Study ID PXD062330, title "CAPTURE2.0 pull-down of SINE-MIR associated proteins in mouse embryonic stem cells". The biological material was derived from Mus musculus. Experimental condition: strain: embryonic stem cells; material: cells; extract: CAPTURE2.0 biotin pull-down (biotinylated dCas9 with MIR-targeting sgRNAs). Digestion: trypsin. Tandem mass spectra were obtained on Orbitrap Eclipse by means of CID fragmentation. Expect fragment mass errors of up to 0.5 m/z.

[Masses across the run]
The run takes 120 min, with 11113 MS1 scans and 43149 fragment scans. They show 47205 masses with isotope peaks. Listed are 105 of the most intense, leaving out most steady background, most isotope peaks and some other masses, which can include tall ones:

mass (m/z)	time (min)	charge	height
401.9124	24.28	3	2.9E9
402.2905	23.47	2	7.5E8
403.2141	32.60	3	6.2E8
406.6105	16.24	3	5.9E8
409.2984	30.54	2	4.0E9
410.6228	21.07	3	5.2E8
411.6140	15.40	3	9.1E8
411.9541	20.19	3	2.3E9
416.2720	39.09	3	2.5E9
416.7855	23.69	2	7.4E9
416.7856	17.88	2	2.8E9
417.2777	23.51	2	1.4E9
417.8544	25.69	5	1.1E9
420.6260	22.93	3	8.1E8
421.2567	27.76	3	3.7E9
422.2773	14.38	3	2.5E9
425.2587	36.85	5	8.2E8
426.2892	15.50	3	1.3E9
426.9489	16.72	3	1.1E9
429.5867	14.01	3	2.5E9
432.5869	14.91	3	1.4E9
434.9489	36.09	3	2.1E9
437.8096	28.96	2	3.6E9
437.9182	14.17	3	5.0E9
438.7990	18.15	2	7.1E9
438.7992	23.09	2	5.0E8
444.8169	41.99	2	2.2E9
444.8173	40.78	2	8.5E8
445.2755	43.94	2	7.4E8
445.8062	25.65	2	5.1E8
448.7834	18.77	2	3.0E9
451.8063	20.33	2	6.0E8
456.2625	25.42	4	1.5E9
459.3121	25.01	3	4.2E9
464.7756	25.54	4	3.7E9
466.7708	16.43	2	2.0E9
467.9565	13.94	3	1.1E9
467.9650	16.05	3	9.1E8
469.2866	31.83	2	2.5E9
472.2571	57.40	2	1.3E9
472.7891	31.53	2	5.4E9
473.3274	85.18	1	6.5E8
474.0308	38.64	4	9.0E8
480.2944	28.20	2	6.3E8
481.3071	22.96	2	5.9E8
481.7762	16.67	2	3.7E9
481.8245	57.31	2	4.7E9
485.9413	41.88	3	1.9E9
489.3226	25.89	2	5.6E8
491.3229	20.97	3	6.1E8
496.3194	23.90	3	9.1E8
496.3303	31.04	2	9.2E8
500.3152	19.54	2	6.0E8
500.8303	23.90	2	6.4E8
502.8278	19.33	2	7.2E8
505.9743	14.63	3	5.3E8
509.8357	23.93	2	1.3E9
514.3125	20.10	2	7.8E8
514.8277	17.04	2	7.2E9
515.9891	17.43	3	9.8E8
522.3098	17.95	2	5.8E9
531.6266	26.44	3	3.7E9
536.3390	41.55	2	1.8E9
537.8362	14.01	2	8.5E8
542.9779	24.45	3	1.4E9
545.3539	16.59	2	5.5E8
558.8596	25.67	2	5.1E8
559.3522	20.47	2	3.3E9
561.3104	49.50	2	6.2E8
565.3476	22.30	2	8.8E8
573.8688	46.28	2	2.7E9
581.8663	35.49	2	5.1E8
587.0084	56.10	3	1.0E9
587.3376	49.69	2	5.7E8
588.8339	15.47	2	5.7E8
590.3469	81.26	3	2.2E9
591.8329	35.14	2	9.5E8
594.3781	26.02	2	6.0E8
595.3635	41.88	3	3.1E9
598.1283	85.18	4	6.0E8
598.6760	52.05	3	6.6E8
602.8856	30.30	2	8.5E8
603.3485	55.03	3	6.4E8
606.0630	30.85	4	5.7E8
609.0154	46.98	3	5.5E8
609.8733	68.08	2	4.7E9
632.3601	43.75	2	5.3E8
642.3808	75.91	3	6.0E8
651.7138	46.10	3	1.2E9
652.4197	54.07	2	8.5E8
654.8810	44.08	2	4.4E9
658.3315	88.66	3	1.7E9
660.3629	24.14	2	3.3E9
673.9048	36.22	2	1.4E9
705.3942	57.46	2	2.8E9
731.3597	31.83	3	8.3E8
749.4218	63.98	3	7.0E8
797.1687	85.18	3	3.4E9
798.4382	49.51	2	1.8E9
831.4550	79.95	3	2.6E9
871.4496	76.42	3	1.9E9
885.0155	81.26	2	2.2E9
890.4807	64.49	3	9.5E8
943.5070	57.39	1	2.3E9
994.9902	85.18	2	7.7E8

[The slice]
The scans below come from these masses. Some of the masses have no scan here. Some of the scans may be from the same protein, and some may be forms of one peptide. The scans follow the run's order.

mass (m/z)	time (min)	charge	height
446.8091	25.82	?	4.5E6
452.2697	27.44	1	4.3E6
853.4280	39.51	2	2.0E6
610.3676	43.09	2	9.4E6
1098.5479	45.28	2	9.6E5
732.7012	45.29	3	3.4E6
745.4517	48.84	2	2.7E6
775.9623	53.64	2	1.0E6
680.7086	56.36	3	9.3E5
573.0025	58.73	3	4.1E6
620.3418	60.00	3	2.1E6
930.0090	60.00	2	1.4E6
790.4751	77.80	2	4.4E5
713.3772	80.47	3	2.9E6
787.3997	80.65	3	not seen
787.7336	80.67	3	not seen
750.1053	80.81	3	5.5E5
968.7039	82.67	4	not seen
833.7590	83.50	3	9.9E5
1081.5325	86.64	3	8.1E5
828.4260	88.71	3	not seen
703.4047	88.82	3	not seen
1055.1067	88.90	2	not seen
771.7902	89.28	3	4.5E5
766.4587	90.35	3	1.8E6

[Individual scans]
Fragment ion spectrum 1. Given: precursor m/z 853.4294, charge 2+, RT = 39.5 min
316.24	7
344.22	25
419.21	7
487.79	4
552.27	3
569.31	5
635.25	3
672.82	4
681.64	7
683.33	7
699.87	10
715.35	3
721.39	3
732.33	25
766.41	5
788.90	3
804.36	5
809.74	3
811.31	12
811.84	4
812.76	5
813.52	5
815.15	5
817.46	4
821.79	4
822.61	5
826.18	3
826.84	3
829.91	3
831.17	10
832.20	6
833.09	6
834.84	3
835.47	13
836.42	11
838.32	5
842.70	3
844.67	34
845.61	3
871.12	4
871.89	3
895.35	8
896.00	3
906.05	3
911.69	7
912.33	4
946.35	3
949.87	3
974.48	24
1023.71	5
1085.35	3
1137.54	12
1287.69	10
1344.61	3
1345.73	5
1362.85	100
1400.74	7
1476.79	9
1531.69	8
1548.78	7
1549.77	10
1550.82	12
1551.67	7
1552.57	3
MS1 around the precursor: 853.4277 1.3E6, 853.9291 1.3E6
Rank 1: (tmt)-NPQNQYPSELMR
Conf.: 0.99
Source protein: DNA replication licensing factor MCM7 (Mcm7, Q61881)
Fragment matches:
316.24	7	a1
344.22	25	b1
419.21	7	y3
487.79	4	n/a
552.27	3	b3-NH3
569.31	5	b3
635.25	3	y5
672.82	4	n/a
681.64	7	n/a
683.33	7	b4
699.87	10	n/a
715.35	3	y6-NH3
721.39	3	n/a
732.33	25	y6
766.41	5	n/a
788.90	3	n/a
804.36	5	n/a
809.74	3	n/a
811.31	12	b5
811.84	4	n/a
812.76	5	n/a
813.52	5	n/a
815.15	5	n/a
817.46	4	n/a
821.79	4	n/a
822.61	5	n/a
826.18	3	n/a
826.84	3	n/a
829.91	3	n/a
831.17	10	n/a
832.20	6	n/a
833.09	6	n/a
834.84	3	n/a
835.47	13	n/a
836.42	11	n/a
838.32	5	n/a
842.70	3	n/a
844.67	34	parent-H2O++
845.61	3	n/a
871.12	4	n/a
871.89	3	n/a
895.35	8	y7
896.00	3	n/a
906.05	3	n/a
911.69	7	n/a
912.33	4	n/a
946.35	3	n/a
949.87	3	n/a
974.48	24	b6
1023.71	5	n/a
1085.35	3	n/a
1137.54	12	y9
1287.69	10	b9
1344.61	3	y11-H2O
1345.73	5	n/a
1362.85	100	y11
1400.74	7	b10
1476.79	9	n/a
1531.69	8	b11
1548.78	7	n/a
1549.77	10	n/a
1550.82	12	n/a
1551.67	7	n/a
1552.57	3	n/a

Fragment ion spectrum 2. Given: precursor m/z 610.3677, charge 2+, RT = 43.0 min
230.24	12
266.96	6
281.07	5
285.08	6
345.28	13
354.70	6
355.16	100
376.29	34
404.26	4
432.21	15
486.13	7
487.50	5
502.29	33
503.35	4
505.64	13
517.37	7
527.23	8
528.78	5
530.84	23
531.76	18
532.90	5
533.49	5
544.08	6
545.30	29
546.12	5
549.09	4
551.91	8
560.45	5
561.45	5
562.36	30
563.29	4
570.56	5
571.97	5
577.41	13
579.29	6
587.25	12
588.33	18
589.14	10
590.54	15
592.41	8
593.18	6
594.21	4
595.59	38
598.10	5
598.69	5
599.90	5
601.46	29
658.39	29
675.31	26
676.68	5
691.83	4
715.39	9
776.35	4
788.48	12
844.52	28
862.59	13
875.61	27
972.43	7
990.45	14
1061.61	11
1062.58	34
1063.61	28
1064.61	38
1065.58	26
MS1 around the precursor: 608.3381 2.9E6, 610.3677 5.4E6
Rank 1: (tmt)-DSLLGEK(tmt)
Conf.: 0.99
Source protein: DNA replication licensing factor MCM7 (Mcm7, Q61881)
Fragment matches:
230.24	12	n/a
266.96	6	n/a
281.07	5	n/a
285.08	6	n/a
345.28	13	b1
354.70	6	n/a
355.16	100	n/a
376.29	34	y1
404.26	4	a2
432.21	15	b2
486.13	7	n/a
487.50	5	n/a
502.29	33	n/a
503.35	4	n/a
505.64	13	n/a
517.37	7	a3
527.23	8	b3-H2O
528.78	5	n/a
530.84	23	n/a
531.76	18	n/a
532.90	5	n/a
533.49	5	n/a
544.08	6	n/a
545.30	29	b3
546.12	5	b3 isotope
549.09	4	n/a
551.91	8	n/a
560.45	5	n/a
561.45	5	n/a
562.36	30	y3
563.29	4	y3 isotope
570.56	5	n/a
571.97	5	n/a
577.41	13	n/a
579.29	6	n/a
587.25	12	n/a
588.33	18	n/a
589.14	10	n/a
590.54	15	n/a
592.41	8	n/a
593.18	6	n/a
594.21	4	n/a
595.59	38	n/a
598.10	5	n/a
598.69	5	n/a
599.90	5	n/a
601.46	29	parent-H2O++
658.39	29	b4
675.31	26	y4
676.68	5	n/a
691.83	4	n/a
715.39	9	b5
776.35	4	n/a
788.48	12	y5
844.52	28	b6
862.59	13	n/a
875.61	27	y6
972.43	7	n/a
990.45	14	n/a
1061.61	11	n/a
1062.58	34	n/a
1063.61	28	n/a
1064.61	38	n/a
1065.58	26	n/a

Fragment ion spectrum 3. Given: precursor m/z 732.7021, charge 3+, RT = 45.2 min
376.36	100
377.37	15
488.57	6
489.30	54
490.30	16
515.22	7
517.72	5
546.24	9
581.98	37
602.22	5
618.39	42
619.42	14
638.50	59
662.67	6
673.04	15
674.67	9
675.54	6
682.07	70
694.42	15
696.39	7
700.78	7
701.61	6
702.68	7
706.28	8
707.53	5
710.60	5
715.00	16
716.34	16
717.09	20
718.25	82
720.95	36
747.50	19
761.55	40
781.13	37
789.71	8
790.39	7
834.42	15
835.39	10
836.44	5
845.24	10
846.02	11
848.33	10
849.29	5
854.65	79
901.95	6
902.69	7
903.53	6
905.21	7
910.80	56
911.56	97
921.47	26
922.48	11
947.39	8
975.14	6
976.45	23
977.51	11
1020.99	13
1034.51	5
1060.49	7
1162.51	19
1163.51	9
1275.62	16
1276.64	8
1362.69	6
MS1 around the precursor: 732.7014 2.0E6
Rank 1: (tmt)-SDDDVSGAGELSSEELK(tmt)
Conf.: 0.99
Source protein: DNA replication licensing factor MCM7 (Mcm7, Q61881)
Fragment matches:
376.36	100	y1
377.37	15	y1 isotope
488.57	6	n/a
489.30	54	y2
490.30	16	y2 isotope
515.22	7	n/a
517.72	5	n/a
546.24	9	n/a
581.98	37	b10++
602.22	5	n/a
618.39	42	y3
619.42	14	y3 isotope
638.50	59	b11++
662.67	6	n/a
673.04	15	b12-H2O++
674.67	9	y11++
675.54	6	n/a
682.07	70	b12++
694.42	15	n/a
696.39	7	n/a
700.78	7	n/a
701.61	6	n/a
702.68	7	n/a
706.28	8	n/a
707.53	5	n/a
710.60	5	n/a
715.00	16	n/a
716.34	16	b13-H2O++
717.09	20	n/a
718.25	82	y12++
720.95	36	n/a
747.50	19	y4
761.55	40	n/a
781.13	37	b14-H2O++
789.71	8	b14++
790.39	7	n/a
834.42	15	y5
835.39	10	y5 isotope
836.44	5	n/a
845.24	10	n/a
846.02	11	n/a
848.33	10	b6
849.29	5	b6 isotope
854.65	79	b15++
901.95	6	b16-H2O++
902.69	7	n/a
903.53	6	n/a
905.21	7	n/a
910.80	56	b16++
911.56	97	n/a
921.47	26	y6
922.48	11	y6 isotope
947.39	8	n/a
975.14	6	n/a
976.45	23	b8
977.51	11	b8 isotope
1020.99	13	n/a
1034.51	5	y7
1060.49	7	n/a
1162.51	19	b10
1163.51	9	b10 isotope
1275.62	16	b11
1276.64	8	b11 isotope
1362.69	6	b12

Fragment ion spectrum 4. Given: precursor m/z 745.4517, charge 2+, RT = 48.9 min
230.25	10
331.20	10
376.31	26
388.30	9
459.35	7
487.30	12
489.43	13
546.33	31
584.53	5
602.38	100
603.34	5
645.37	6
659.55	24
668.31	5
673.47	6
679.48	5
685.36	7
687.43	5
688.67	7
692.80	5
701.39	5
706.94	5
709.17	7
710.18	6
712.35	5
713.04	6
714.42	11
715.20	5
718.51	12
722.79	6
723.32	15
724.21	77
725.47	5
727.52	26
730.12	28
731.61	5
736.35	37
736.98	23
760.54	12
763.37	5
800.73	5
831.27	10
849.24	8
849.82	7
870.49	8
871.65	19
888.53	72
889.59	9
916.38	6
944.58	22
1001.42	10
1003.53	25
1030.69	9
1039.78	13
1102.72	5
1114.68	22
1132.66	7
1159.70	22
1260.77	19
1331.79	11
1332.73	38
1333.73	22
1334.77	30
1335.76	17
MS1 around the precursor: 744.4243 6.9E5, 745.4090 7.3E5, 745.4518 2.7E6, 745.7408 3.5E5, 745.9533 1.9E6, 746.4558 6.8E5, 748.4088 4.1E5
Rank 1: (tmt)-TGVDQTLGLK(tmt)
Conf.: 0.99
Source protein: Zinc finger protein 280C (Znf280c, Q6P3Y5)
Fragment matches:
230.25	10	n/a
331.20	10	b1
376.31	26	y1
388.30	9	b2
459.35	7	a3
487.30	12	b3
489.43	13	y2
546.33	31	y3
584.53	5	n/a
602.38	100	b4
603.34	5	b4 isotope
645.37	6	n/a
659.55	24	y4
668.31	5	n/a
673.47	6	n/a
679.48	5	n/a
685.36	7	n/a
687.43	5	n/a
688.67	7	n/a
692.80	5	n/a
701.39	5	n/a
706.94	5	n/a
709.17	7	n/a
710.18	6	n/a
712.35	5	b5-H2O
713.04	6	n/a
714.42	11	n/a
715.20	5	n/a
718.51	12	n/a
722.79	6	n/a
723.32	15	n/a
724.21	77	n/a
725.47	5	n/a
727.52	26	n/a
730.12	28	n/a
731.61	5	n/a
736.35	37	parent-H2O++
736.98	23	n/a
760.54	12	y5
763.37	5	n/a
800.73	5	n/a
831.27	10	n/a
849.24	8	n/a
849.82	7	n/a
870.49	8	y6-H2O
871.65	19	y6-NH3
888.53	72	y6
889.59	9	y6 isotope
916.38	6	n/a
944.58	22	b7
1001.42	10	n/a
1003.53	25	y7
1030.69	9	n/a
1039.78	13	n/a
1102.72	5	y8
1114.68	22	b9
1132.66	7	n/a
1159.70	22	y9
1260.77	19	n/a
1331.79	11	n/a
1332.73	38	n/a
1333.73	22	n/a
1334.77	30	n/a
1335.76	17	n/a

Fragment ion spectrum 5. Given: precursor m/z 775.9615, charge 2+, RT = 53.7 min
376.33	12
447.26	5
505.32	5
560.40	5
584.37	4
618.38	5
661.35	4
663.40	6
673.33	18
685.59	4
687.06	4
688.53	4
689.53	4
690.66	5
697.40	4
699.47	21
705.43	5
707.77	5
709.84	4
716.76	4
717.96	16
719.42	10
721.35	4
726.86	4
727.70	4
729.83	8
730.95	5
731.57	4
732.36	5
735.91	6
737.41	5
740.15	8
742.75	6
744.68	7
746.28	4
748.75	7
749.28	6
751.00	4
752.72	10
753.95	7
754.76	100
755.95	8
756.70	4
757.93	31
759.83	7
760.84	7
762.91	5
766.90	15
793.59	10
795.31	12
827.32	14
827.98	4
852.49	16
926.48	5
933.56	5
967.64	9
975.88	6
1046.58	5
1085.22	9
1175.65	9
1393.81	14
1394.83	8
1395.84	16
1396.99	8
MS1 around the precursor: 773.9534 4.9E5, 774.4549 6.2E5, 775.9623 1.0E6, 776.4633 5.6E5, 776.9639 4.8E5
Rank 1: (ac)-ALK(tmt)DYAIEK(tmt)
Conf.: 0.99
Source protein: DNA replication licensing factor MCM7 (Mcm7, Q61881)
Fragment matches:
376.33	12	y1
447.26	5	n/a
505.32	5	y2
560.40	5	n/a
584.37	4	b3
618.38	5	y3
661.35	4	n/a
663.40	6	n/a
673.33	18	n/a
685.59	4	n/a
687.06	4	n/a
688.53	4	n/a
689.53	4	n/a
690.66	5	n/a
697.40	4	n/a
699.47	21	b4
705.43	5	n/a
707.77	5	n/a
709.84	4	n/a
716.76	4	n/a
717.96	16	n/a
719.42	10	y8++
721.35	4	n/a
726.86	4	n/a
727.70	4	n/a
729.83	8	n/a
730.95	5	n/a
731.57	4	n/a
732.36	5	n/a
735.91	6	n/a
737.41	5	n/a
740.15	8	n/a
742.75	6	n/a
744.68	7	n/a
746.28	4	n/a
748.75	7	n/a
749.28	6	n/a
751.00	4	n/a
752.72	10	n/a
753.95	7	n/a
754.76	100	n/a
755.95	8	n/a
756.70	4	n/a
757.93	31	n/a
759.83	7	n/a
760.84	7	n/a
762.91	5	n/a
766.90	15	parent-H2O++
793.59	10	n/a
795.31	12	n/a
827.32	14	n/a
827.98	4	n/a
852.49	16	y5
926.48	5	n/a
933.56	5	b6
967.64	9	y6
975.88	6	n/a
1046.58	5	b7
1085.22	9	n/a
1175.65	9	b8
1393.81	14	n/a
1394.83	8	n/a
1395.84	16	n/a
1396.99	8	n/a

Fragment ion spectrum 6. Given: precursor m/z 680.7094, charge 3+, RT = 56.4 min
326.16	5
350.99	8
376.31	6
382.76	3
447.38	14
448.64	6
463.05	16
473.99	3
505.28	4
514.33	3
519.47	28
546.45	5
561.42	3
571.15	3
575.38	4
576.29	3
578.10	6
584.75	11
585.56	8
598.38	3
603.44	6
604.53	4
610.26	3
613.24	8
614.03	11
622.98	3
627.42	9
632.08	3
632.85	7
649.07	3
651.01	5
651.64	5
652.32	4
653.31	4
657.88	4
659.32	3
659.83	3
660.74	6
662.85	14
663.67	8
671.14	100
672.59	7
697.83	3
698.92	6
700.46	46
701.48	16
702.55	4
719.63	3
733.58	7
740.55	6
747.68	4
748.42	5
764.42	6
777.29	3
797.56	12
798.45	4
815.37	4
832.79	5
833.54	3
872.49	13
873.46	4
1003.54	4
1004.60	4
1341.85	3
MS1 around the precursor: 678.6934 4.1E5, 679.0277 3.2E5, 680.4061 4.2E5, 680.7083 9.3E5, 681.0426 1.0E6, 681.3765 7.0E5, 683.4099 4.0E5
Rank 1: (tmt)-GNIHIC(cam)LMGDPGVAK(tmt)
Conf.: 0.99
Source protein: DNA replication licensing factor MCM7 (Mcm7, Q61881)
Fragment matches:
326.16	5	n/a
350.99	8	y5++
376.31	6	y1
382.76	3	b5++
447.38	14	y2
448.64	6	n/a
463.05	16	b6++
473.99	3	n/a
505.28	4	n/a
514.33	3	b3
519.47	28	b7++
546.45	5	y3
561.42	3	n/a
571.15	3	n/a
575.38	4	n/a
576.29	3	n/a
578.10	6	n/a
584.75	11	b8++
585.56	8	n/a
598.38	3	n/a
603.44	6	y4
604.53	4	n/a
610.26	3	n/a
613.24	8	n/a
614.03	11	n/a
622.98	3	n/a
627.42	9	n/a
632.08	3	n/a
632.85	7	n/a
649.07	3	n/a
651.01	5	n/a
651.64	5	n/a
652.32	4	n/a
653.31	4	n/a
657.88	4	n/a
659.32	3	n/a
659.83	3	n/a
660.74	6	n/a
662.85	14	n/a
663.67	8	n/a
671.14	100	b10++
672.59	7	n/a
697.83	3	n/a
698.92	6	n/a
700.46	46	y5
701.48	16	y5 isotope
702.55	4	n/a
719.63	3	n/a
733.58	7	n/a
740.55	6	n/a
747.68	4	n/a
748.42	5	n/a
764.42	6	n/a
777.29	3	n/a
797.56	12	b13++
798.45	4	n/a
815.37	4	n/a
832.79	5	n/a
833.54	3	n/a
872.49	13	y7
873.46	4	y7 isotope
1003.54	4	y8
1004.60	4	n/a
1341.85	3	n/a

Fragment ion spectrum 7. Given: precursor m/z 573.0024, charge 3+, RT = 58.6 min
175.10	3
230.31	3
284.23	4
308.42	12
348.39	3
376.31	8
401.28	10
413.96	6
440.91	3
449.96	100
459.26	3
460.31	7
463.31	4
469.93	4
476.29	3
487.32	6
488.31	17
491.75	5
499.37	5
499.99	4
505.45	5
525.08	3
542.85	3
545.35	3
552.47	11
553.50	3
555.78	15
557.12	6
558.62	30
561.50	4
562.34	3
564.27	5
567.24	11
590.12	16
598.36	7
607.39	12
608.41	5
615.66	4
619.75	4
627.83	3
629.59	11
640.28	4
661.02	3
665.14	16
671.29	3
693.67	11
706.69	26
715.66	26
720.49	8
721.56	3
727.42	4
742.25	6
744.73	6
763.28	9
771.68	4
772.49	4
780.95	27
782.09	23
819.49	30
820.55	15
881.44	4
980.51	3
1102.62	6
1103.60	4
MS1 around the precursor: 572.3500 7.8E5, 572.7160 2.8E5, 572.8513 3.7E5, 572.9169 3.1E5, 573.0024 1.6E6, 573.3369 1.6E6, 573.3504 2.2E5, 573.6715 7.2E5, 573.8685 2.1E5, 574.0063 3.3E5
Rank 1: (tmt)-TQRPADVIFATIR
Conf.: 0.99
Source protein: DNA replication licensing factor MCM7 (Mcm7, Q61881)
Fragment matches:
175.10	3	y1
230.31	3	n/a
284.23	4	n/a
308.42	12	b3++
348.39	3	n/a
376.31	8	n/a
401.28	10	y7-H2O++
413.96	6	n/a
440.91	3	n/a
449.96	100	b6++
459.26	3	b2
460.31	7	y4
463.31	4	n/a
469.93	4	n/a
476.29	3	n/a
487.32	6	n/a
488.31	17	n/a
491.75	5	n/a
499.37	5	b7++
499.99	4	n/a
505.45	5	n/a
525.08	3	n/a
542.85	3	n/a
545.35	3	n/a
552.47	11	n/a
553.50	3	n/a
555.78	15	b8++
557.12	6	n/a
558.62	30	n/a
561.50	4	n/a
562.34	3	n/a
564.27	5	n/a
567.24	11	parent-H2O+++
590.12	16	n/a
598.36	7	b3-NH3
607.39	12	y5
608.41	5	y5 isotope
615.66	4	n/a
619.75	4	n/a
627.83	3	n/a
629.59	11	b9++
640.28	4	n/a
661.02	3	n/a
665.14	16	b10++
671.29	3	n/a
693.67	11	n/a
706.69	26	b11-H2O++
715.66	26	b11++
720.49	8	y6
721.56	3	y6 isotope
727.42	4	n/a
742.25	6	n/a
744.73	6	n/a
763.28	9	n/a
771.68	4	n/a
772.49	4	n/a
780.95	27	n/a
782.09	23	n/a
819.49	30	y7
820.55	15	y7 isotope
881.44	4	n/a
980.51	3	n/a
1102.62	6	y10
1103.60	4	y10 isotope

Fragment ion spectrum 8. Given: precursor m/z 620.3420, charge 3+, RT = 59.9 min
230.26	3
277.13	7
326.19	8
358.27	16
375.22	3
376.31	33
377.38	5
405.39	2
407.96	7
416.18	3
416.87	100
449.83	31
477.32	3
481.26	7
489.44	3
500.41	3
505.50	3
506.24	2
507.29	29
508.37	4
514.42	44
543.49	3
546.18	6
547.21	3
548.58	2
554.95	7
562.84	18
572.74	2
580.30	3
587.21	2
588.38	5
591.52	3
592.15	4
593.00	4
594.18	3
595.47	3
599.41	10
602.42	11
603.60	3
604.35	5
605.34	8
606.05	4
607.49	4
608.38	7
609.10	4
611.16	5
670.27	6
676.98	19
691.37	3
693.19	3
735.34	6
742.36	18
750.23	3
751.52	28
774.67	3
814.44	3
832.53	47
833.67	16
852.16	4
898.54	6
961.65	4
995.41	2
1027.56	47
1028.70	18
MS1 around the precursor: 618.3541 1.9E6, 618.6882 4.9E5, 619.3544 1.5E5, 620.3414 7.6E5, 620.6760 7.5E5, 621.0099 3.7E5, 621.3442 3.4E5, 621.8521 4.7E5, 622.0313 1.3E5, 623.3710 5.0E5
Rank 1: (tmt)-QPPAQFEPLDMK(tmt)
Conf.: 0.99
Source protein: DNA replication licensing factor MCM7 (Mcm7, Q61881)
Fragment matches:
230.26	3	n/a
277.13	7	n/a
326.19	8	n/a
358.27	16	b1
375.22	3	n/a
376.31	33	y1
377.38	5	y1 isotope
405.39	2	n/a
407.96	7	n/a
416.18	3	n/a
416.87	100	y5++
449.83	31	b6++
477.32	3	n/a
481.26	7	y6++
489.44	3	n/a
500.41	3	n/a
505.50	3	n/a
506.24	2	n/a
507.29	29	y2
508.37	4	y2 isotope
514.42	44	b7++
543.49	3	n/a
546.18	6	n/a
547.21	3	n/a
548.58	2	n/a
554.95	7	y7++
562.84	18	b8++
572.74	2	n/a
580.30	3	n/a
587.21	2	n/a
588.38	5	n/a
591.52	3	n/a
592.15	4	n/a
593.00	4	n/a
594.18	3	n/a
595.47	3	n/a
599.41	10	n/a
602.42	11	n/a
603.60	3	n/a
604.35	5	y3-H2O
605.34	8	y3-NH3 or b4-H2O
606.05	4	n/a
607.49	4	n/a
608.38	7	n/a
609.10	4	n/a
611.16	5	n/a
670.27	6	n/a
676.98	19	b10++
691.37	3	n/a
693.19	3	n/a
735.34	6	n/a
742.36	18	b11++
750.23	3	n/a
751.52	28	b5 or y11++
774.67	3	n/a
814.44	3	n/a
832.53	47	y5
833.67	16	y5 isotope
852.16	4	n/a
898.54	6	b6
961.65	4	y6
995.41	2	n/a
1027.56	47	b7
1028.70	18	b7 isotope

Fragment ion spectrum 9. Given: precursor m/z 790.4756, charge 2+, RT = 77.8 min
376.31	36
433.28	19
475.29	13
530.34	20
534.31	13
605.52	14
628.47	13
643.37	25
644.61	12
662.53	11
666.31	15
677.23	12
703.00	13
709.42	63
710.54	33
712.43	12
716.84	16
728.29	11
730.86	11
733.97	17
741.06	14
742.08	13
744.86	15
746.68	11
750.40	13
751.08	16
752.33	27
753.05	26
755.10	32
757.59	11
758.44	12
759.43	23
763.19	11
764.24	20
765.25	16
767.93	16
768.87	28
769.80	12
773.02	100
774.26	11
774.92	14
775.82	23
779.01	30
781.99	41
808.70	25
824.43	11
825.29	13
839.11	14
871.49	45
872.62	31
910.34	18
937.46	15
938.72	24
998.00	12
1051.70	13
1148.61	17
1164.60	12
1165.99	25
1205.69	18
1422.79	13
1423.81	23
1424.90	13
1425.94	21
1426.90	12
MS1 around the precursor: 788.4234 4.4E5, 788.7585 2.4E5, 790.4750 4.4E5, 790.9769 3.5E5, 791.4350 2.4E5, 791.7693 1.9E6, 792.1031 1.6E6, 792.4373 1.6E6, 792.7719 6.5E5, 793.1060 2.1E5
Rank 1: (tmt)-SVNILDSFVK(tmt)
Conf.: 0.99
Source protein: H2B.W histone 2 (H2bw2, Q9DAB5)
Fragment matches:
376.31	36	y1
433.28	19	n/a
475.29	13	y2
530.34	20	b3
534.31	13	n/a
605.52	14	n/a
628.47	13	n/a
643.37	25	b4
644.61	12	n/a
662.53	11	n/a
666.31	15	n/a
677.23	12	n/a
703.00	13	n/a
709.42	63	y4
710.54	33	y4 isotope
712.43	12	n/a
716.84	16	n/a
728.29	11	n/a
730.86	11	n/a
733.97	17	n/a
741.06	14	n/a
742.08	13	n/a
744.86	15	n/a
746.68	11	n/a
750.40	13	n/a
751.08	16	n/a
752.33	27	n/a
753.05	26	n/a
755.10	32	n/a
757.59	11	n/a
758.44	12	n/a
759.43	23	n/a
763.19	11	n/a
764.24	20	n/a
765.25	16	n/a
767.93	16	n/a
768.87	28	n/a
769.80	12	n/a
773.02	100	n/a
774.26	11	n/a
774.92	14	n/a
775.82	23	n/a
779.01	30	n/a
781.99	41	n/a
808.70	25	n/a
824.43	11	y5
825.29	13	n/a
839.11	14	n/a
871.49	45	b6
872.62	31	b6 isotope
910.34	18	n/a
937.46	15	y6
938.72	24	n/a
998.00	12	n/a
1051.70	13	n/a
1148.61	17	n/a
1164.60	12	y8
1165.99	25	n/a
1205.69	18	n/a
1422.79	13	n/a
1423.81	23	n/a
1424.90	13	n/a
1425.94	21	n/a
1426.90	12	n/a

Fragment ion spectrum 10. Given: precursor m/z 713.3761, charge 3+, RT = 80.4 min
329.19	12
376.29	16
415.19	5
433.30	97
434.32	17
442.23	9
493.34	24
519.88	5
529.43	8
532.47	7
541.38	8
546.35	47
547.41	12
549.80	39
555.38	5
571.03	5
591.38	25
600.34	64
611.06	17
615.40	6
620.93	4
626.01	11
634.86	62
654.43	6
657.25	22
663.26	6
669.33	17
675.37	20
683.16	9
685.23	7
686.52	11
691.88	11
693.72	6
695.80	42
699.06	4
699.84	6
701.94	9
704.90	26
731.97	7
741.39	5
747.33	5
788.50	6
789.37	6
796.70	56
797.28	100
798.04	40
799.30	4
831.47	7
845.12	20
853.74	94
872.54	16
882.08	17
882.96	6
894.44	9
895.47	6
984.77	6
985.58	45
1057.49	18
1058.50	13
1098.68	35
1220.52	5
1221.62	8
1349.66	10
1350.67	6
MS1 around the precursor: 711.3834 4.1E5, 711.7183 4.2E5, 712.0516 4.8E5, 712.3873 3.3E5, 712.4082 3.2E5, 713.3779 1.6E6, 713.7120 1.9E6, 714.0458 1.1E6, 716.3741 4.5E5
Rank 1: (tmt)-FLQEFYYENELGK(tmt)
Conf.: 0.99
Source protein: DNA replication licensing factor MCM7 (Mcm7, Q61881)
Fragment matches:
329.19	12	n/a
376.29	16	y1
415.19	5	y2-H2O
433.30	97	y2
434.32	17	y2 isotope
442.23	9	n/a
493.34	24	n/a
519.88	5	n/a
529.43	8	n/a
532.47	7	n/a
541.38	8	y7++
546.35	47	y3
547.41	12	y3 isotope
549.80	39	n/a
555.38	5	n/a
571.03	5	n/a
591.38	25	n/a
600.34	64	b3-H2O
611.06	17	b7++
615.40	6	n/a
620.93	4	n/a
626.01	11	n/a
634.86	62	n/a
654.43	6	n/a
657.25	22	n/a
663.26	6	n/a
669.33	17	n/a
675.37	20	y4
683.16	9	n/a
685.23	7	n/a
686.52	11	n/a
691.88	11	n/a
693.72	6	n/a
695.80	42	n/a
699.06	4	n/a
699.84	6	n/a
701.94	9	n/a
704.90	26	n/a
731.97	7	n/a
741.39	5	n/a
747.33	5	b4
788.50	6	n/a
789.37	6	n/a
796.70	56	n/a
797.28	100	b10++
798.04	40	n/a
799.30	4	n/a
831.47	7	n/a
845.12	20	n/a
853.74	94	b11++
872.54	16	y12-H2O++
882.08	17	b12++
882.96	6	n/a
894.44	9	b5
895.47	6	b5 isotope
984.77	6	n/a
985.58	45	n/a
1057.49	18	b6
1058.50	13	b6 isotope
1098.68	35	n/a
1220.52	5	b7
1221.62	8	n/a
1349.66	10	b8
1350.67	6	b8 isotope

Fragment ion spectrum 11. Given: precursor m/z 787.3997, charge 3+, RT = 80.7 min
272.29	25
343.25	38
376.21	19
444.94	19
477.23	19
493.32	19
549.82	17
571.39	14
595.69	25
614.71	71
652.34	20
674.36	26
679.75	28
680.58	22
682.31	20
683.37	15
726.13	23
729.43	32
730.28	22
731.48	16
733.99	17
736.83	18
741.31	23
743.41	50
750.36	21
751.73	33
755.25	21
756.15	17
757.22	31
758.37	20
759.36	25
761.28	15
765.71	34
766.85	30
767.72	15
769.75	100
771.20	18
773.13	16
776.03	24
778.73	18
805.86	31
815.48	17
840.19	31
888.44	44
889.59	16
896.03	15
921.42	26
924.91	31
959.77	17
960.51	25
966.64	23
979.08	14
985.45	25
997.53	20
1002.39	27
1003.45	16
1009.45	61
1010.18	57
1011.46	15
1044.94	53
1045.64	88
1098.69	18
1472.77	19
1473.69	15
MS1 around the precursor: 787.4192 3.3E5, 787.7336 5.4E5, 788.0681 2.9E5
Rank 1: (tmt)-AGQLEAWLEMNPGYEVAPR
Conf.: 0.90
Source protein: SWI/SNF-related matrix-associated actin-dependent regulator of chromatin subfamily A member 4 (Smarca4, Q3TKT4)
Fragment matches:
272.29	25	y2
343.25	38	y3
376.21	19	n/a
444.94	19	y8++
477.23	19	n/a
493.32	19	n/a
549.82	17	n/a
571.39	14	y5
595.69	25	n/a
614.71	71	b9++
652.34	20	n/a
674.36	26	n/a
679.75	28	n/a
680.58	22	n/a
682.31	20	n/a
683.37	15	n/a
726.13	23	n/a
729.43	32	n/a
730.28	22	n/a
731.48	16	n/a
733.99	17	n/a
736.83	18	b11++
741.31	23	n/a
743.41	50	n/a
750.36	21	n/a
751.73	33	n/a
755.25	21	n/a
756.15	17	n/a
757.22	31	n/a
758.37	20	n/a
759.36	25	n/a
761.28	15	n/a
765.71	34	n/a
766.85	30	n/a
767.72	15	n/a
769.75	100	n/a
771.20	18	n/a
773.13	16	n/a
776.03	24	n/a
778.73	18	n/a
805.86	31	n/a
815.48	17	n/a
840.19	31	n/a
888.44	44	y8
889.59	16	y8 isotope
896.03	15	n/a
921.42	26	n/a
924.91	31	n/a
959.77	17	n/a
960.51	25	n/a
966.64	23	n/a
979.08	14	n/a
985.45	25	b7
997.53	20	n/a
1002.39	27	y9
1003.45	16	y9 isotope
1009.45	61	b16++
1010.18	57	n/a
1011.46	15	n/a
1044.94	53	b17++
1045.64	88	n/a
1098.69	18	b8
1472.77	19	b11
1473.69	15	b11 isotope

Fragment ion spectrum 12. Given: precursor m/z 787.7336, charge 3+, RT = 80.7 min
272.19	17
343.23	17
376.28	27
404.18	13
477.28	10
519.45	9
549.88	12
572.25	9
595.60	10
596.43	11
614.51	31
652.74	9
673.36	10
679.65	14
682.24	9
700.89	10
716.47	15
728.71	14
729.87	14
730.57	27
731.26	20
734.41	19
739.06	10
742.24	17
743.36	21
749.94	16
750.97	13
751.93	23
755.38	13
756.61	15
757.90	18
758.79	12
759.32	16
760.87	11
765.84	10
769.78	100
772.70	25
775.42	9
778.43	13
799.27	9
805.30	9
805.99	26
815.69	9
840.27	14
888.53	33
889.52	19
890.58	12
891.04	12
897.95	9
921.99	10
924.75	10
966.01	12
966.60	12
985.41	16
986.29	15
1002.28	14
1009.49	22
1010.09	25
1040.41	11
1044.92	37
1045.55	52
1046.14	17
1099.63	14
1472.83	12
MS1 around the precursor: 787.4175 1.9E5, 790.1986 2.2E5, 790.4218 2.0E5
Rank 1: (tmt)-AGQLEAWLEMNPGYEVAPR at M+1
Conf.: 0.90
Source protein: SWI/SNF-related matrix-associated actin-dependent regulator of chromatin subfamily A member 4 (Smarca4, Q3TKT4)
Fragment matches:
272.19	17	y2
343.23	17	y3
376.28	27	n/a
404.18	13	n/a
477.28	10	n/a
519.45	9	n/a
549.88	12	n/a
572.25	9	n/a
595.60	10	n/a
596.43	11	n/a
614.51	31	b9++
652.74	9	n/a
673.36	10	n/a
679.65	14	n/a
682.24	9	n/a
700.89	10	n/a
716.47	15	n/a
728.71	14	n/a
729.87	14	n/a
730.57	27	n/a
731.26	20	n/a
734.41	19	y6
739.06	10	n/a
742.24	17	n/a
743.36	21	n/a
749.94	16	n/a
750.97	13	n/a
751.93	23	n/a
755.38	13	n/a
756.61	15	n/a
757.90	18	n/a
758.79	12	n/a
759.32	16	n/a
760.87	11	n/a
765.84	10	n/a
769.78	100	n/a
772.70	25	n/a
775.42	9	n/a
778.43	13	n/a
799.27	9	n/a
805.30	9	n/a
805.99	26	n/a
815.69	9	n/a
840.27	14	n/a
888.53	33	y8
889.52	19	y8 isotope
890.58	12	n/a
891.04	12	n/a
897.95	9	n/a
921.99	10	n/a
924.75	10	n/a
966.01	12	n/a
966.60	12	n/a
985.41	16	b7 or y9-NH3
986.29	15	n/a
1002.28	14	y17++
1009.49	22	b16++
1010.09	25	n/a
1040.41	11	n/a
1044.92	37	b17++
1045.55	52	n/a
1046.14	17	n/a
1099.63	14	n/a
1472.83	12	b11

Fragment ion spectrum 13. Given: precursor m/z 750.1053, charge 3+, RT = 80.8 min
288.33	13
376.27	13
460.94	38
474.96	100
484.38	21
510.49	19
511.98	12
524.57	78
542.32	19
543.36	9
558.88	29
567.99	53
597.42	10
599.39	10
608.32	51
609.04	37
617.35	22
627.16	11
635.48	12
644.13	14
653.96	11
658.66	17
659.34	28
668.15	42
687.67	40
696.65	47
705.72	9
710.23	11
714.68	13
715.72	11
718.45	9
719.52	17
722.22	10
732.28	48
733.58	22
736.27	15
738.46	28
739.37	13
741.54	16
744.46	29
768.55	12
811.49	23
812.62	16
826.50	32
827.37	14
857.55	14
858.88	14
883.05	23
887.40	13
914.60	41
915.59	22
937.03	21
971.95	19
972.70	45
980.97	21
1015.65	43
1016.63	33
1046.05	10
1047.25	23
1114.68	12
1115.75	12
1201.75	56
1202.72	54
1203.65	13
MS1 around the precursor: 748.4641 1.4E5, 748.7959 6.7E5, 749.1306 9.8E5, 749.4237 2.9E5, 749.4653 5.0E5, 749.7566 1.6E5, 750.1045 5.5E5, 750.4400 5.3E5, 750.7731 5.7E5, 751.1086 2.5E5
Rank 1: (tmt)-IAQPGDHVSVTGIFLPVLR
Conf.: 0.99
Source protein: DNA replication licensing factor MCM7 (Mcm7, Q61881)
Fragment matches:
288.33	13	y2
376.27	13	n/a
460.94	38	n/a
474.96	100	b7++
484.38	21	y4
510.49	19	n/a
511.98	12	n/a
524.57	78	b8++
542.32	19	b3
543.36	9	b3 isotope
558.88	29	b9-H2O++
567.99	53	b9++
597.42	10	y5
599.39	10	n/a
608.32	51	b10-H2O++
609.04	37	n/a
617.35	22	b10++
627.16	11	n/a
635.48	12	n/a
644.13	14	n/a
653.96	11	n/a
658.66	17	n/a
659.34	28	n/a
668.15	42	b11++
687.67	40	n/a
696.65	47	b12++
705.72	9	n/a
710.23	11	n/a
714.68	13	n/a
715.72	11	n/a
718.45	9	n/a
719.52	17	y13++
722.22	10	n/a
732.28	48	n/a
733.58	22	n/a
736.27	15	n/a
738.46	28	n/a
739.37	13	n/a
741.54	16	n/a
744.46	29	y6
768.55	12	n/a
811.49	23	b6
812.62	16	n/a
826.50	32	b14++
827.37	14	n/a
857.55	14	y7
858.88	14	n/a
883.05	23	b15++
887.40	13	n/a
914.60	41	y8
915.59	22	y8 isotope
937.03	21	n/a
971.95	19	n/a
972.70	45	n/a
980.97	21	b17++
1015.65	43	y9
1016.63	33	y9 isotope
1046.05	10	n/a
1047.25	23	n/a
1114.68	12	y10
1115.75	12	n/a
1201.75	56	y11
1202.72	54	n/a
1203.65	13	n/a

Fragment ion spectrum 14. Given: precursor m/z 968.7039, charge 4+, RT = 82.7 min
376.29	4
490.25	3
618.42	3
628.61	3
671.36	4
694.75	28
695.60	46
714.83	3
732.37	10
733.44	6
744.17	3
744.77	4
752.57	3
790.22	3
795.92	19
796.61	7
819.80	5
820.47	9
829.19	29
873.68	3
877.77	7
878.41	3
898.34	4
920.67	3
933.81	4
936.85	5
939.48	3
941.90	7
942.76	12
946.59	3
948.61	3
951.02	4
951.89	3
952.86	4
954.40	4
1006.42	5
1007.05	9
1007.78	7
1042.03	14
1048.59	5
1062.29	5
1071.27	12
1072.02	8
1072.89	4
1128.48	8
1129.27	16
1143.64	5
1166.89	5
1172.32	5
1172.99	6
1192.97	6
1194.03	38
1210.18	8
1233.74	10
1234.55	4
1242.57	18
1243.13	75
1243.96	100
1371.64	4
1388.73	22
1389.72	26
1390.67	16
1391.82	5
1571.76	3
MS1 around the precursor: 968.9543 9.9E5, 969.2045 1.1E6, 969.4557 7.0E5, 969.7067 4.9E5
Rank 1: (tmt)-AFLQAILEHEEQDEEEDEVPDDETVNQMIAR
Conf.: 0.90
Source protein: SWI/SNF-related matrix-associated actin-dependent regulator of chromatin subfamily A member 4 (Smarca4, Q3TKT4)
Fragment matches:
376.29	4	n/a
490.25	3	y4
618.42	3	y5
628.61	3	n/a
671.36	4	b4-H2O
694.75	28	y12++
695.60	46	n/a
714.83	3	n/a
732.37	10	y6
733.44	6	y6 isotope
744.17	3	n/a
744.77	4	n/a
752.57	3	n/a
790.22	3	n/a
795.92	19	n/a
796.61	7	n/a
819.80	5	n/a
820.47	9	n/a
829.19	29	n/a
873.68	3	b6
877.77	7	n/a
878.41	3	n/a
898.34	4	n/a
920.67	3	n/a
933.81	4	n/a
936.85	5	n/a
939.48	3	n/a
941.90	7	n/a
942.76	12	n/a
946.59	3	n/a
948.61	3	n/a
951.02	4	n/a
951.89	3	n/a
952.86	4	n/a
954.40	4	n/a
1006.42	5	b15++
1007.05	9	n/a
1007.78	7	n/a
1042.03	14	n/a
1048.59	5	n/a
1062.29	5	n/a
1071.27	12	b16++
1072.02	8	n/a
1072.89	4	n/a
1128.48	8	b17++
1129.27	16	n/a
1143.64	5	n/a
1166.89	5	n/a
1172.32	5	n/a
1172.99	6	n/a
1192.97	6	b18++
1194.03	38	n/a
1210.18	8	n/a
1233.74	10	b19-H2O++
1234.55	4	n/a
1242.57	18	b19++
1243.13	75	n/a
1243.96	100	n/a
1371.64	4	y12-NH3
1388.73	22	y12
1389.72	26	n/a
1390.67	16	n/a
1391.82	5	n/a
1571.76	3	n/a

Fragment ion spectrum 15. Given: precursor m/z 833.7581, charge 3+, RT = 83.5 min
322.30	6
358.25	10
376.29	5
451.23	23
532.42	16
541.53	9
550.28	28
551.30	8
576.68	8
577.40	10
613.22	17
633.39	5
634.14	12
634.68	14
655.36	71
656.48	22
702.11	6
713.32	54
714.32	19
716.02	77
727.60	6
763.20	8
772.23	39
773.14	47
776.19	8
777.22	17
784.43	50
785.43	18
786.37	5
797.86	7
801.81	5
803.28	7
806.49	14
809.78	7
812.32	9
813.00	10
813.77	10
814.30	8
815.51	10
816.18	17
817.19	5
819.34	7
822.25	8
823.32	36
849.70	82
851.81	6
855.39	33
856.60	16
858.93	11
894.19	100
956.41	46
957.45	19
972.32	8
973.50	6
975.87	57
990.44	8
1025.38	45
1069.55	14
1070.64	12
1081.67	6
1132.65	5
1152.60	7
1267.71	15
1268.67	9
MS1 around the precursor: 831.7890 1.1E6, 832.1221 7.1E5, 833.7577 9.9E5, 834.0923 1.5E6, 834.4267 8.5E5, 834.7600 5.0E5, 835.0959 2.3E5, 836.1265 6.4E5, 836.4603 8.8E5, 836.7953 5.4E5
Rank 1: (tmt)-QPTVPESLADYITAAYVEM(ox)R
Conf.: 0.99
Source protein: DNA replication licensing factor MCM7 (Mcm7, Q61881)
Fragment matches:
322.30	6	y2
358.25	10	b1
376.29	5	n/a
451.23	23	y3
532.42	16	n/a
541.53	9	b8++
550.28	28	y4
551.30	8	y4 isotope
576.68	8	n/a
577.40	10	n/a
613.22	17	n/a
633.39	5	n/a
634.14	12	n/a
634.68	14	b10++
655.36	71	b4
656.48	22	b4 isotope
702.11	6	n/a
713.32	54	y5
714.32	19	y5 isotope
716.02	77	b11++
727.60	6	n/a
763.20	8	n/a
772.23	39	b12++
773.14	47	n/a
776.19	8	n/a
777.22	17	n/a
784.43	50	y6
785.43	18	y6 isotope
786.37	5	n/a
797.86	7	n/a
801.81	5	n/a
803.28	7	n/a
806.49	14	n/a
809.78	7	y14++
812.32	9	n/a
813.00	10	n/a
813.77	10	n/a
814.30	8	n/a
815.51	10	n/a
816.18	17	n/a
817.19	5	n/a
819.34	7	n/a
822.25	8	n/a
823.32	36	b13++
849.70	82	b14-H2O++
851.81	6	n/a
855.39	33	y7
856.60	16	n/a
858.93	11	b14++
894.19	100	b15++
956.41	46	y8
957.45	19	y8 isotope
972.32	8	n/a
973.50	6	n/a
975.87	57	b16++
990.44	8	n/a
1025.38	45	b17++
1069.55	14	y9
1070.64	12	y9 isotope
1081.67	6	b8
1132.65	5	n/a
1152.60	7	b9
1267.71	15	b10
1268.67	9	b10 isotope

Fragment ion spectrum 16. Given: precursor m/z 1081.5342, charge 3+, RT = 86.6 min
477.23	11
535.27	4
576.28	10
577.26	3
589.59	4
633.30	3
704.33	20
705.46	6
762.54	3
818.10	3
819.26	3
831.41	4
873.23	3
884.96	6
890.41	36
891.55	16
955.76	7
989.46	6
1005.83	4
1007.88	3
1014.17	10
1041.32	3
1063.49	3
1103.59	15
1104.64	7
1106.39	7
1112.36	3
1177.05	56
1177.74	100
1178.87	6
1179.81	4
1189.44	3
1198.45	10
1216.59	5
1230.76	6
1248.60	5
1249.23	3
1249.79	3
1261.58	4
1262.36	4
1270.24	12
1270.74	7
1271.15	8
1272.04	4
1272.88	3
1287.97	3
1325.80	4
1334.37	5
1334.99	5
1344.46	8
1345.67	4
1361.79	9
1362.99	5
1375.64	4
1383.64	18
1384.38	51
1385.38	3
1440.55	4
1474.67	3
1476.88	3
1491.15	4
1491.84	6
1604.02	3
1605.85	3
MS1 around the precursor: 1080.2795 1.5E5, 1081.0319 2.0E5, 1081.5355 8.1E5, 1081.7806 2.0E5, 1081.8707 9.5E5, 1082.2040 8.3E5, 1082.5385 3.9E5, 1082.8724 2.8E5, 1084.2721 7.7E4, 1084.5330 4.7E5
Rank 1: (tmt)-GFTPAQFQAALDEYEELNVWQVNTSR
Conf.: 0.99
Source protein: DNA replication licensing factor MCM7 (Mcm7, Q61881)
Fragment matches:
477.23	11	y4
535.27	4	b3
576.28	10	y5
577.26	3	y5 isotope
589.59	4	n/a
633.30	3	n/a
704.33	20	y6
705.46	6	y6 isotope
762.54	3	n/a
818.10	3	n/a
819.26	3	n/a
831.41	4	b6
873.23	3	n/a
884.96	6	b14++
890.41	36	y7
891.55	16	y7 isotope
955.76	7	n/a
989.46	6	y8
1005.83	4	n/a
1007.88	3	n/a
1014.17	10	b16++
1041.32	3	n/a
1063.49	3	n/a
1103.59	15	y9
1104.64	7	y9 isotope
1106.39	7	n/a
1112.36	3	n/a
1177.05	56	b19++
1177.74	100	n/a
1178.87	6	n/a
1179.81	4	n/a
1189.44	3	n/a
1198.45	10	n/a
1216.59	5	y10
1230.76	6	n/a
1248.60	5	b10
1249.23	3	n/a
1249.79	3	n/a
1261.58	4	n/a
1262.36	4	n/a
1270.24	12	b20++
1270.74	7	n/a
1271.15	8	n/a
1272.04	4	n/a
1272.88	3	n/a
1287.97	3	n/a
1325.80	4	n/a
1334.37	5	n/a
1334.99	5	n/a
1344.46	8	n/a
1345.67	4	n/a
1361.79	9	b11
1362.99	5	n/a
1375.64	4	n/a
1383.64	18	b22++
1384.38	51	n/a
1385.38	3	n/a
1440.55	4	n/a
1474.67	3	y12
1476.88	3	b12
1491.15	4	n/a
1491.84	6	n/a
1604.02	3	n/a
1605.85	3	b13

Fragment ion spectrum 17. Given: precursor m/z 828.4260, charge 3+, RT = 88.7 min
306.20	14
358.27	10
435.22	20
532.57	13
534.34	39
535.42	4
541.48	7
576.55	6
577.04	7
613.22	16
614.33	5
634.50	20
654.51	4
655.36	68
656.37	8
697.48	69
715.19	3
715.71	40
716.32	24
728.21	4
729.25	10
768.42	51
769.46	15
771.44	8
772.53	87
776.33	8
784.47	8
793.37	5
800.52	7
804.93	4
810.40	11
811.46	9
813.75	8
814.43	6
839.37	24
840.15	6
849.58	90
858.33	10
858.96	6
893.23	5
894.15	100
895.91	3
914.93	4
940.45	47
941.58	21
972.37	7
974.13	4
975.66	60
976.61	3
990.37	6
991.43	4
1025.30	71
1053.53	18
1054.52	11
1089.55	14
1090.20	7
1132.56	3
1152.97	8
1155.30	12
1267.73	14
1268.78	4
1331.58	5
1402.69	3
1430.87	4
Relative to scan 15, this peptide measures about 16.00 Da lighter. Shared peaks include that scan's b4, b10, b10++, b11++, b12++, b15++, b16++ and b17++. Shifted by that mass: that scan's y2 to 306.20, y3 to 435.22, y4 to 534.34, y5 to 697.48, y6 to 768.42.
Rank 1: (tmt)-QPTVPESLADYITAAYVEMR
Conf.: 0.99
Source protein: DNA replication licensing factor MCM7 (Mcm7, Q61881)
Fragment matches:
306.20	14	y2
358.27	10	b1
435.22	20	y3
532.57	13	n/a
534.34	39	y4
535.42	4	y4 isotope
541.48	7	n/a
576.55	6	n/a
577.04	7	n/a
613.22	16	n/a
614.33	5	n/a
634.50	20	b10++
654.51	4	n/a
655.36	68	b4
656.37	8	b4 isotope
697.48	69	y5
715.19	3	n/a
715.71	40	b11++
716.32	24	n/a
728.21	4	n/a
729.25	10	n/a
768.42	51	y6
769.46	15	y6 isotope
771.44	8	n/a
772.53	87	b12++
776.33	8	n/a
784.47	8	n/a
793.37	5	n/a
800.52	7	n/a
804.93	4	n/a
810.40	11	n/a
811.46	9	n/a
813.75	8	n/a
814.43	6	n/a
839.37	24	y7
840.15	6	n/a
849.58	90	b14-H2O++
858.33	10	n/a
858.96	6	n/a
893.23	5	n/a
894.15	100	b15++
895.91	3	n/a
914.93	4	y16++
940.45	47	y8
941.58	21	y8 isotope
972.37	7	n/a
974.13	4	n/a
975.66	60	b16++
976.61	3	n/a
990.37	6	n/a
991.43	4	n/a
1025.30	71	b17++
1053.53	18	y9
1054.52	11	y9 isotope
1089.55	14	b18++
1090.20	7	n/a
1132.56	3	n/a
1152.97	8	n/a
1155.30	12	b19++
1267.73	14	b10
1268.78	4	b10 isotope
1331.58	5	y11
1402.69	3	y12
1430.87	4	b11

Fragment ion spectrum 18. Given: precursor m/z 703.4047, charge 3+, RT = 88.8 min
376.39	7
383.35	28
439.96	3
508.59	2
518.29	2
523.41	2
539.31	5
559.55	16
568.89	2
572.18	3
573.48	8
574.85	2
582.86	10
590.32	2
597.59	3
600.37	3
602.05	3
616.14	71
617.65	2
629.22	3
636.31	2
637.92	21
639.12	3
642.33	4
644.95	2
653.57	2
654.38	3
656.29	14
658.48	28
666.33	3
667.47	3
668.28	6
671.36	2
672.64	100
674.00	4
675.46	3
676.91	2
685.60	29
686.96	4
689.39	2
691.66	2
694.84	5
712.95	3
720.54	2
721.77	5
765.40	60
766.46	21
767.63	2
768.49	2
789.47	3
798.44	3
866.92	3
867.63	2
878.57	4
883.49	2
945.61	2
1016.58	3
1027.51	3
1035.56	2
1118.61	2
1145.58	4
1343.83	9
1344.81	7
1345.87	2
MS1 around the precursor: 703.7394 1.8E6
Rank 1: (tmt)-LFGDVVQELLPEYK(tmt)
Conf.: 0.99
Source protein: DNA replication licensing factor MCM7 (Mcm7, Q61881)
Fragment matches:
376.39	7	y1
383.35	28	y4++
439.96	3	n/a
508.59	2	n/a
518.29	2	n/a
523.41	2	n/a
539.31	5	y2
559.55	16	b8++
568.89	2	n/a
572.18	3	n/a
573.48	8	n/a
574.85	2	n/a
582.86	10	n/a
590.32	2	n/a
597.59	3	n/a
600.37	3	n/a
602.05	3	n/a
616.14	71	b9++
617.65	2	n/a
629.22	3	n/a
636.31	2	n/a
637.92	21	n/a
639.12	3	n/a
642.33	4	n/a
644.95	2	n/a
653.57	2	n/a
654.38	3	n/a
656.29	14	n/a
658.48	28	n/a
666.33	3	n/a
667.47	3	n/a
668.28	6	n/a
671.36	2	n/a
672.64	100	b10++
674.00	4	n/a
675.46	3	n/a
676.91	2	n/a
685.60	29	n/a
686.96	4	n/a
689.39	2	n/a
691.66	2	n/a
694.84	5	n/a
712.95	3	n/a
720.54	2	n/a
721.77	5	n/a
765.40	60	y4
766.46	21	y4 isotope
767.63	2	n/a
768.49	2	n/a
789.47	3	n/a
798.44	3	n/a
866.92	3	n/a
867.63	2	n/a
878.57	4	y5
883.49	2	n/a
945.61	2	n/a
1016.58	3	n/a
1027.51	3	n/a
1035.56	2	n/a
1118.61	2	n/a
1145.58	4	n/a
1343.83	9	b10
1344.81	7	b10 isotope
1345.87	2	n/a

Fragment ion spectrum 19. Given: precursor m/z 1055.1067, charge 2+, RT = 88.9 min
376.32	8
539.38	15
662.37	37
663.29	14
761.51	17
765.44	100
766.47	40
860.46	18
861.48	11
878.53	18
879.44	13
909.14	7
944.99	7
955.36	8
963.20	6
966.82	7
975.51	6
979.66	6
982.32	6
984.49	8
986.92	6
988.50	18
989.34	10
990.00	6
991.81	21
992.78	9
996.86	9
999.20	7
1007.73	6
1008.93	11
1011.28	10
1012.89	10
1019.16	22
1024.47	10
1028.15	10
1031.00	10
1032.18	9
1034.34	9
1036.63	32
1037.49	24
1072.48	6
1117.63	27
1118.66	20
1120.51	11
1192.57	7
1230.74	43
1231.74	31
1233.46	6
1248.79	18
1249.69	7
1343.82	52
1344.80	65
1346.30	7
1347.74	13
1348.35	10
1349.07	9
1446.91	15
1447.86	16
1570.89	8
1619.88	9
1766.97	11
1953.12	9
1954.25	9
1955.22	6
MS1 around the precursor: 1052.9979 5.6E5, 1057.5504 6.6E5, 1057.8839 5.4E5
Rank 1: (tmt)-LFGDVVQELLPEYK(tmt) at M+1
Conf.: 0.99
Source protein: DNA replication licensing factor MCM7 (Mcm7, Q61881)
Fragment matches:
376.32	8	y1
539.38	15	y2
662.37	37	b4
663.29	14	b4 isotope
761.51	17	b5
765.44	100	y4
766.47	40	y4 isotope
860.46	18	b6
861.48	11	n/a
878.53	18	y5
879.44	13	y5 isotope
909.14	7	n/a
944.99	7	n/a
955.36	8	n/a
963.20	6	n/a
966.82	7	n/a
975.51	6	n/a
979.66	6	n/a
982.32	6	n/a
984.49	8	n/a
986.92	6	n/a
988.50	18	b7
989.34	10	b7 isotope
990.00	6	n/a
991.81	21	y6
992.78	9	y6 isotope
996.86	9	n/a
999.20	7	n/a
1007.73	6	n/a
1008.93	11	n/a
1011.28	10	n/a
1012.89	10	n/a
1019.16	22	n/a
1024.47	10	n/a
1028.15	10	n/a
1031.00	10	n/a
1032.18	9	n/a
1034.34	9	n/a
1036.63	32	n/a
1037.49	24	n/a
1072.48	6	n/a
1117.63	27	b8
1118.66	20	b8 isotope
1120.51	11	n/a
1192.57	7	n/a
1230.74	43	b9
1231.74	31	b9 isotope
1233.46	6	n/a
1248.79	18	y8
1249.69	7	y8 isotope
1343.82	52	b10
1344.80	65	n/a
1346.30	7	n/a
1347.74	13	y9
1348.35	10	n/a
1349.07	9	n/a
1446.91	15	y10
1447.86	16	y10 isotope
1570.89	8	n/a
1619.88	9	n/a
1766.97	11	n/a
1953.12	9	n/a
1954.25	9	n/a
1955.22	6	n/a

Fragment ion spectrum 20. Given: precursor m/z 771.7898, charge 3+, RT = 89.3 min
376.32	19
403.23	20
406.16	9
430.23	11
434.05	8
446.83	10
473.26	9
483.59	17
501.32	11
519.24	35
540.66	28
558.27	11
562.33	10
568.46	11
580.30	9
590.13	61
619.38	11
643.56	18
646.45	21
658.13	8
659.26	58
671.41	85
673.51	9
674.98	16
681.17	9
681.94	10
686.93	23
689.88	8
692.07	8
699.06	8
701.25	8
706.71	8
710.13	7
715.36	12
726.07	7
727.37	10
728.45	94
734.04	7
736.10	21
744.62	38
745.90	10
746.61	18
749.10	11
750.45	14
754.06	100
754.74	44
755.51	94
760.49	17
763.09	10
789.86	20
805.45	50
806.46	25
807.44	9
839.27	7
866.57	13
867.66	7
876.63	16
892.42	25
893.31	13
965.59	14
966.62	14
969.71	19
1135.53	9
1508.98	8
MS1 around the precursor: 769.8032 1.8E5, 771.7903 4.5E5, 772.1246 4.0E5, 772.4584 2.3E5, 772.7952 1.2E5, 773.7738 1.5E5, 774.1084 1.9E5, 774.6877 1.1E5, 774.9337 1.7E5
Rank 1: (tmt)-ALLLLLVGGVDQSPQGM(ox)K(tmt)
Conf.: 0.90
Source protein: DNA replication licensing factor MCM7 (Mcm7, Q61881)
Fragment matches:
376.32	19	y1
403.23	20	y5++
406.16	9	n/a
430.23	11	n/a
434.05	8	b6++
446.83	10	y6++
473.26	9	n/a
483.59	17	n/a
501.32	11	n/a
519.24	35	n/a
540.66	28	b9++
558.27	11	n/a
562.33	10	y3-H2O
568.46	11	y8++
580.30	9	y3
590.13	61	b10++
619.38	11	n/a
643.56	18	n/a
646.45	21	y10++
658.13	8	n/a
659.26	58	n/a
671.41	85	n/a
673.51	9	n/a
674.98	16	y11++
681.17	9	n/a
681.94	10	n/a
686.93	23	n/a
689.88	8	n/a
692.07	8	n/a
699.06	8	n/a
701.25	8	n/a
706.71	8	n/a
710.13	7	n/a
715.36	12	n/a
726.07	7	n/a
727.37	10	n/a
728.45	94	n/a
734.04	7	n/a
736.10	21	n/a
744.62	38	n/a
745.90	10	n/a
746.61	18	n/a
749.10	11	n/a
750.45	14	n/a
754.06	100	n/a
754.74	44	b13++
755.51	94	n/a
760.49	17	n/a
763.09	10	n/a
789.86	20	n/a
805.45	50	y5
806.46	25	y5 isotope
807.44	9	n/a
839.27	7	n/a
866.57	13	b6
867.66	7	n/a
876.63	16	n/a
892.42	25	y6
893.31	13	y6 isotope
965.59	14	b7
966.62	14	n/a
969.71	19	b17++
1135.53	9	y8
1508.98	8	b13

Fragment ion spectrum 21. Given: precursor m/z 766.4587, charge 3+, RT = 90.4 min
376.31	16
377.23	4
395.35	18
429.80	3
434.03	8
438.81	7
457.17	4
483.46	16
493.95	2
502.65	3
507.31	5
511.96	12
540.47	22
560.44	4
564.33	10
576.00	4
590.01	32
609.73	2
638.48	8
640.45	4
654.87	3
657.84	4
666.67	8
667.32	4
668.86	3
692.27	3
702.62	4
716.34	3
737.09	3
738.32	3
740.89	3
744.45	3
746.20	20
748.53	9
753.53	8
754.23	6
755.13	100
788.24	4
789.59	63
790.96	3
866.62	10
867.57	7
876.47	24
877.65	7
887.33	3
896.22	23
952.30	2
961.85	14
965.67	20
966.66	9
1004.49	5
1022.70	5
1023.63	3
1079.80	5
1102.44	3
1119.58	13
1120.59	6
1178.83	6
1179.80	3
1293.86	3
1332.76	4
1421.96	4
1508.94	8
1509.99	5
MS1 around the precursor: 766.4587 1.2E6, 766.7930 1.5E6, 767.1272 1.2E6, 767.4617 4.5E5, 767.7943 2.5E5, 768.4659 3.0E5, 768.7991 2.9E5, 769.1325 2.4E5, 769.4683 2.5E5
Against scan 20, the neutral mass is about 15.99 Da lighter. The peaks in common include scan 20's b6, b7, b9++, b10++, b13, b13++ and y1. Moved by the same mass, divided by the ion's charge: that scan's b17++ to 961.85, y3 to 564.33, y5 to 789.59, y5++ to 395.35, y6 to 876.47.
Rank 1: (tmt)-ALLLLLVGGVDQSPQGMK(tmt)
Conf.: 0.99
Source protein: DNA replication licensing factor MCM7 (Mcm7, Q61881)
Fragment matches:
376.31	16	y1
377.23	4	y1 isotope
395.35	18	y5++
429.80	3	n/a
434.03	8	n/a
438.81	7	y6++
457.17	4	n/a
483.46	16	b7++
493.95	2	n/a
502.65	3	n/a
507.31	5	y2
511.96	12	b8++
540.47	22	b9++
560.44	4	y8++
564.33	10	y3
576.00	4	n/a
590.01	32	b10++
609.73	2	y9++
638.48	8	n/a
640.45	4	b4
654.87	3	n/a
657.84	4	y11-H2O++
666.67	8	y11++
667.32	4	n/a
668.86	3	n/a
692.27	3	y4
702.62	4	n/a
716.34	3	y12++
737.09	3	n/a
738.32	3	n/a
740.89	3	n/a
744.45	3	n/a
746.20	20	b13-H2O++
748.53	9	n/a
753.53	8	b5
754.23	6	n/a
755.13	100	b13++
788.24	4	n/a
789.59	63	y5
790.96	3	n/a
866.62	10	b6
867.57	7	n/a
876.47	24	y6
877.65	7	y6 isotope
887.33	3	n/a
896.22	23	b16++
952.30	2	n/a
961.85	14	b17++
965.67	20	b7
966.66	9	b7 isotope
1004.49	5	y7
1022.70	5	b8
1023.63	3	b8 isotope
1079.80	5	b9
1102.44	3	n/a
1119.58	13	y8
1120.59	6	y8 isotope
1178.83	6	b10
1179.80	3	b10 isotope
1293.86	3	b11
1332.76	4	y11
1421.96	4	b12
1508.94	8	b13
1509.99	5	b13 isotope

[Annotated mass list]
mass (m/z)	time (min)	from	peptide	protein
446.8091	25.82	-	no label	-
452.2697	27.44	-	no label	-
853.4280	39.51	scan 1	(tmt)-NPQNQYPSELMR	Mcm7
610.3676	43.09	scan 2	(tmt)-DSLLGEK(tmt)	Mcm7
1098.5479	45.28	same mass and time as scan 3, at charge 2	(tmt)-SDDDVSGAGELSSEELK(tmt)	Mcm7
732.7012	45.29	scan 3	(tmt)-SDDDVSGAGELSSEELK(tmt)	Mcm7
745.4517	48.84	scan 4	(tmt)-TGVDQTLGLK(tmt)	Znf280c
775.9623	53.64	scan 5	(ac)-ALK(tmt)DYAIEK(tmt)	Mcm7
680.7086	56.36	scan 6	(tmt)-GNIHIC(cam)LMGDPGVAK(tmt)	Mcm7
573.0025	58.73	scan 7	(tmt)-TQRPADVIFATIR	Mcm7
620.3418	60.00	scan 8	(tmt)-QPPAQFEPLDMK(tmt)	Mcm7
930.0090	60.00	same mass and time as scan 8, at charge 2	(tmt)-QPPAQFEPLDMK(tmt)	Mcm7
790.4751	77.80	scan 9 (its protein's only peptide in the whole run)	(tmt)-SVNILDSFVK(tmt)	H2bw2 (rests on one peptide)
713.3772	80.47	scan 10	(tmt)-FLQEFYYENELGK(tmt)	Mcm7
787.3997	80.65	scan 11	(tmt)-AGQLEAWLEMNPGYEVAPR	Smarca4
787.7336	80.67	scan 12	(tmt)-AGQLEAWLEMNPGYEVAPR at M+1	Smarca4
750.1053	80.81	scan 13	(tmt)-IAQPGDHVSVTGIFLPVLR	Mcm7
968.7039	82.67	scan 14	(tmt)-AFLQAILEHEEQDEEEDEVPDDETVNQMIAR	Smarca4
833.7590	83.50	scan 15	(tmt)-QPTVPESLADYITAAYVEM(ox)R	Mcm7
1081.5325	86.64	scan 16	(tmt)-GFTPAQFQAALDEYEELNVWQVNTSR	Mcm7
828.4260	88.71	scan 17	(tmt)-QPTVPESLADYITAAYVEMR	Mcm7
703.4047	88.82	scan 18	(tmt)-LFGDVVQELLPEYK(tmt)	Mcm7
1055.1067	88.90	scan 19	(tmt)-LFGDVVQELLPEYK(tmt) at M+1	Mcm7
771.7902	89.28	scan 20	(tmt)-ALLLLLVGGVDQSPQGM(ox)K(tmt)	Mcm7
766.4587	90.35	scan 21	(tmt)-ALLLLLVGGVDQSPQGMK(tmt)	Mcm7

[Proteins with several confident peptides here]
- Scans 1, 2, 3, 5, 6, 7, 8, 10, 13, 15, 16, 17, 18, 19, 20 and 21: 13 peptides of DNA replication licensing factor MCM7 (Mcm7, Q61881). These scans cover residues 2-10, 16-28, 76-89, 121-132, 264-282, 309-325, 353-370, 373-387, 546-557, 570-589, 642-648, 654-666 and 688-713 of its 719 residues.
- Scans 11, 12 and 14: 2 peptides of SWI/SNF-related matrix-associated actin-dependent regulator of chromatin subfamily A member 4 (Smarca4, Q3TKT4). These scans cover residues 636-654 and 1245-1275 of its 1613 residues.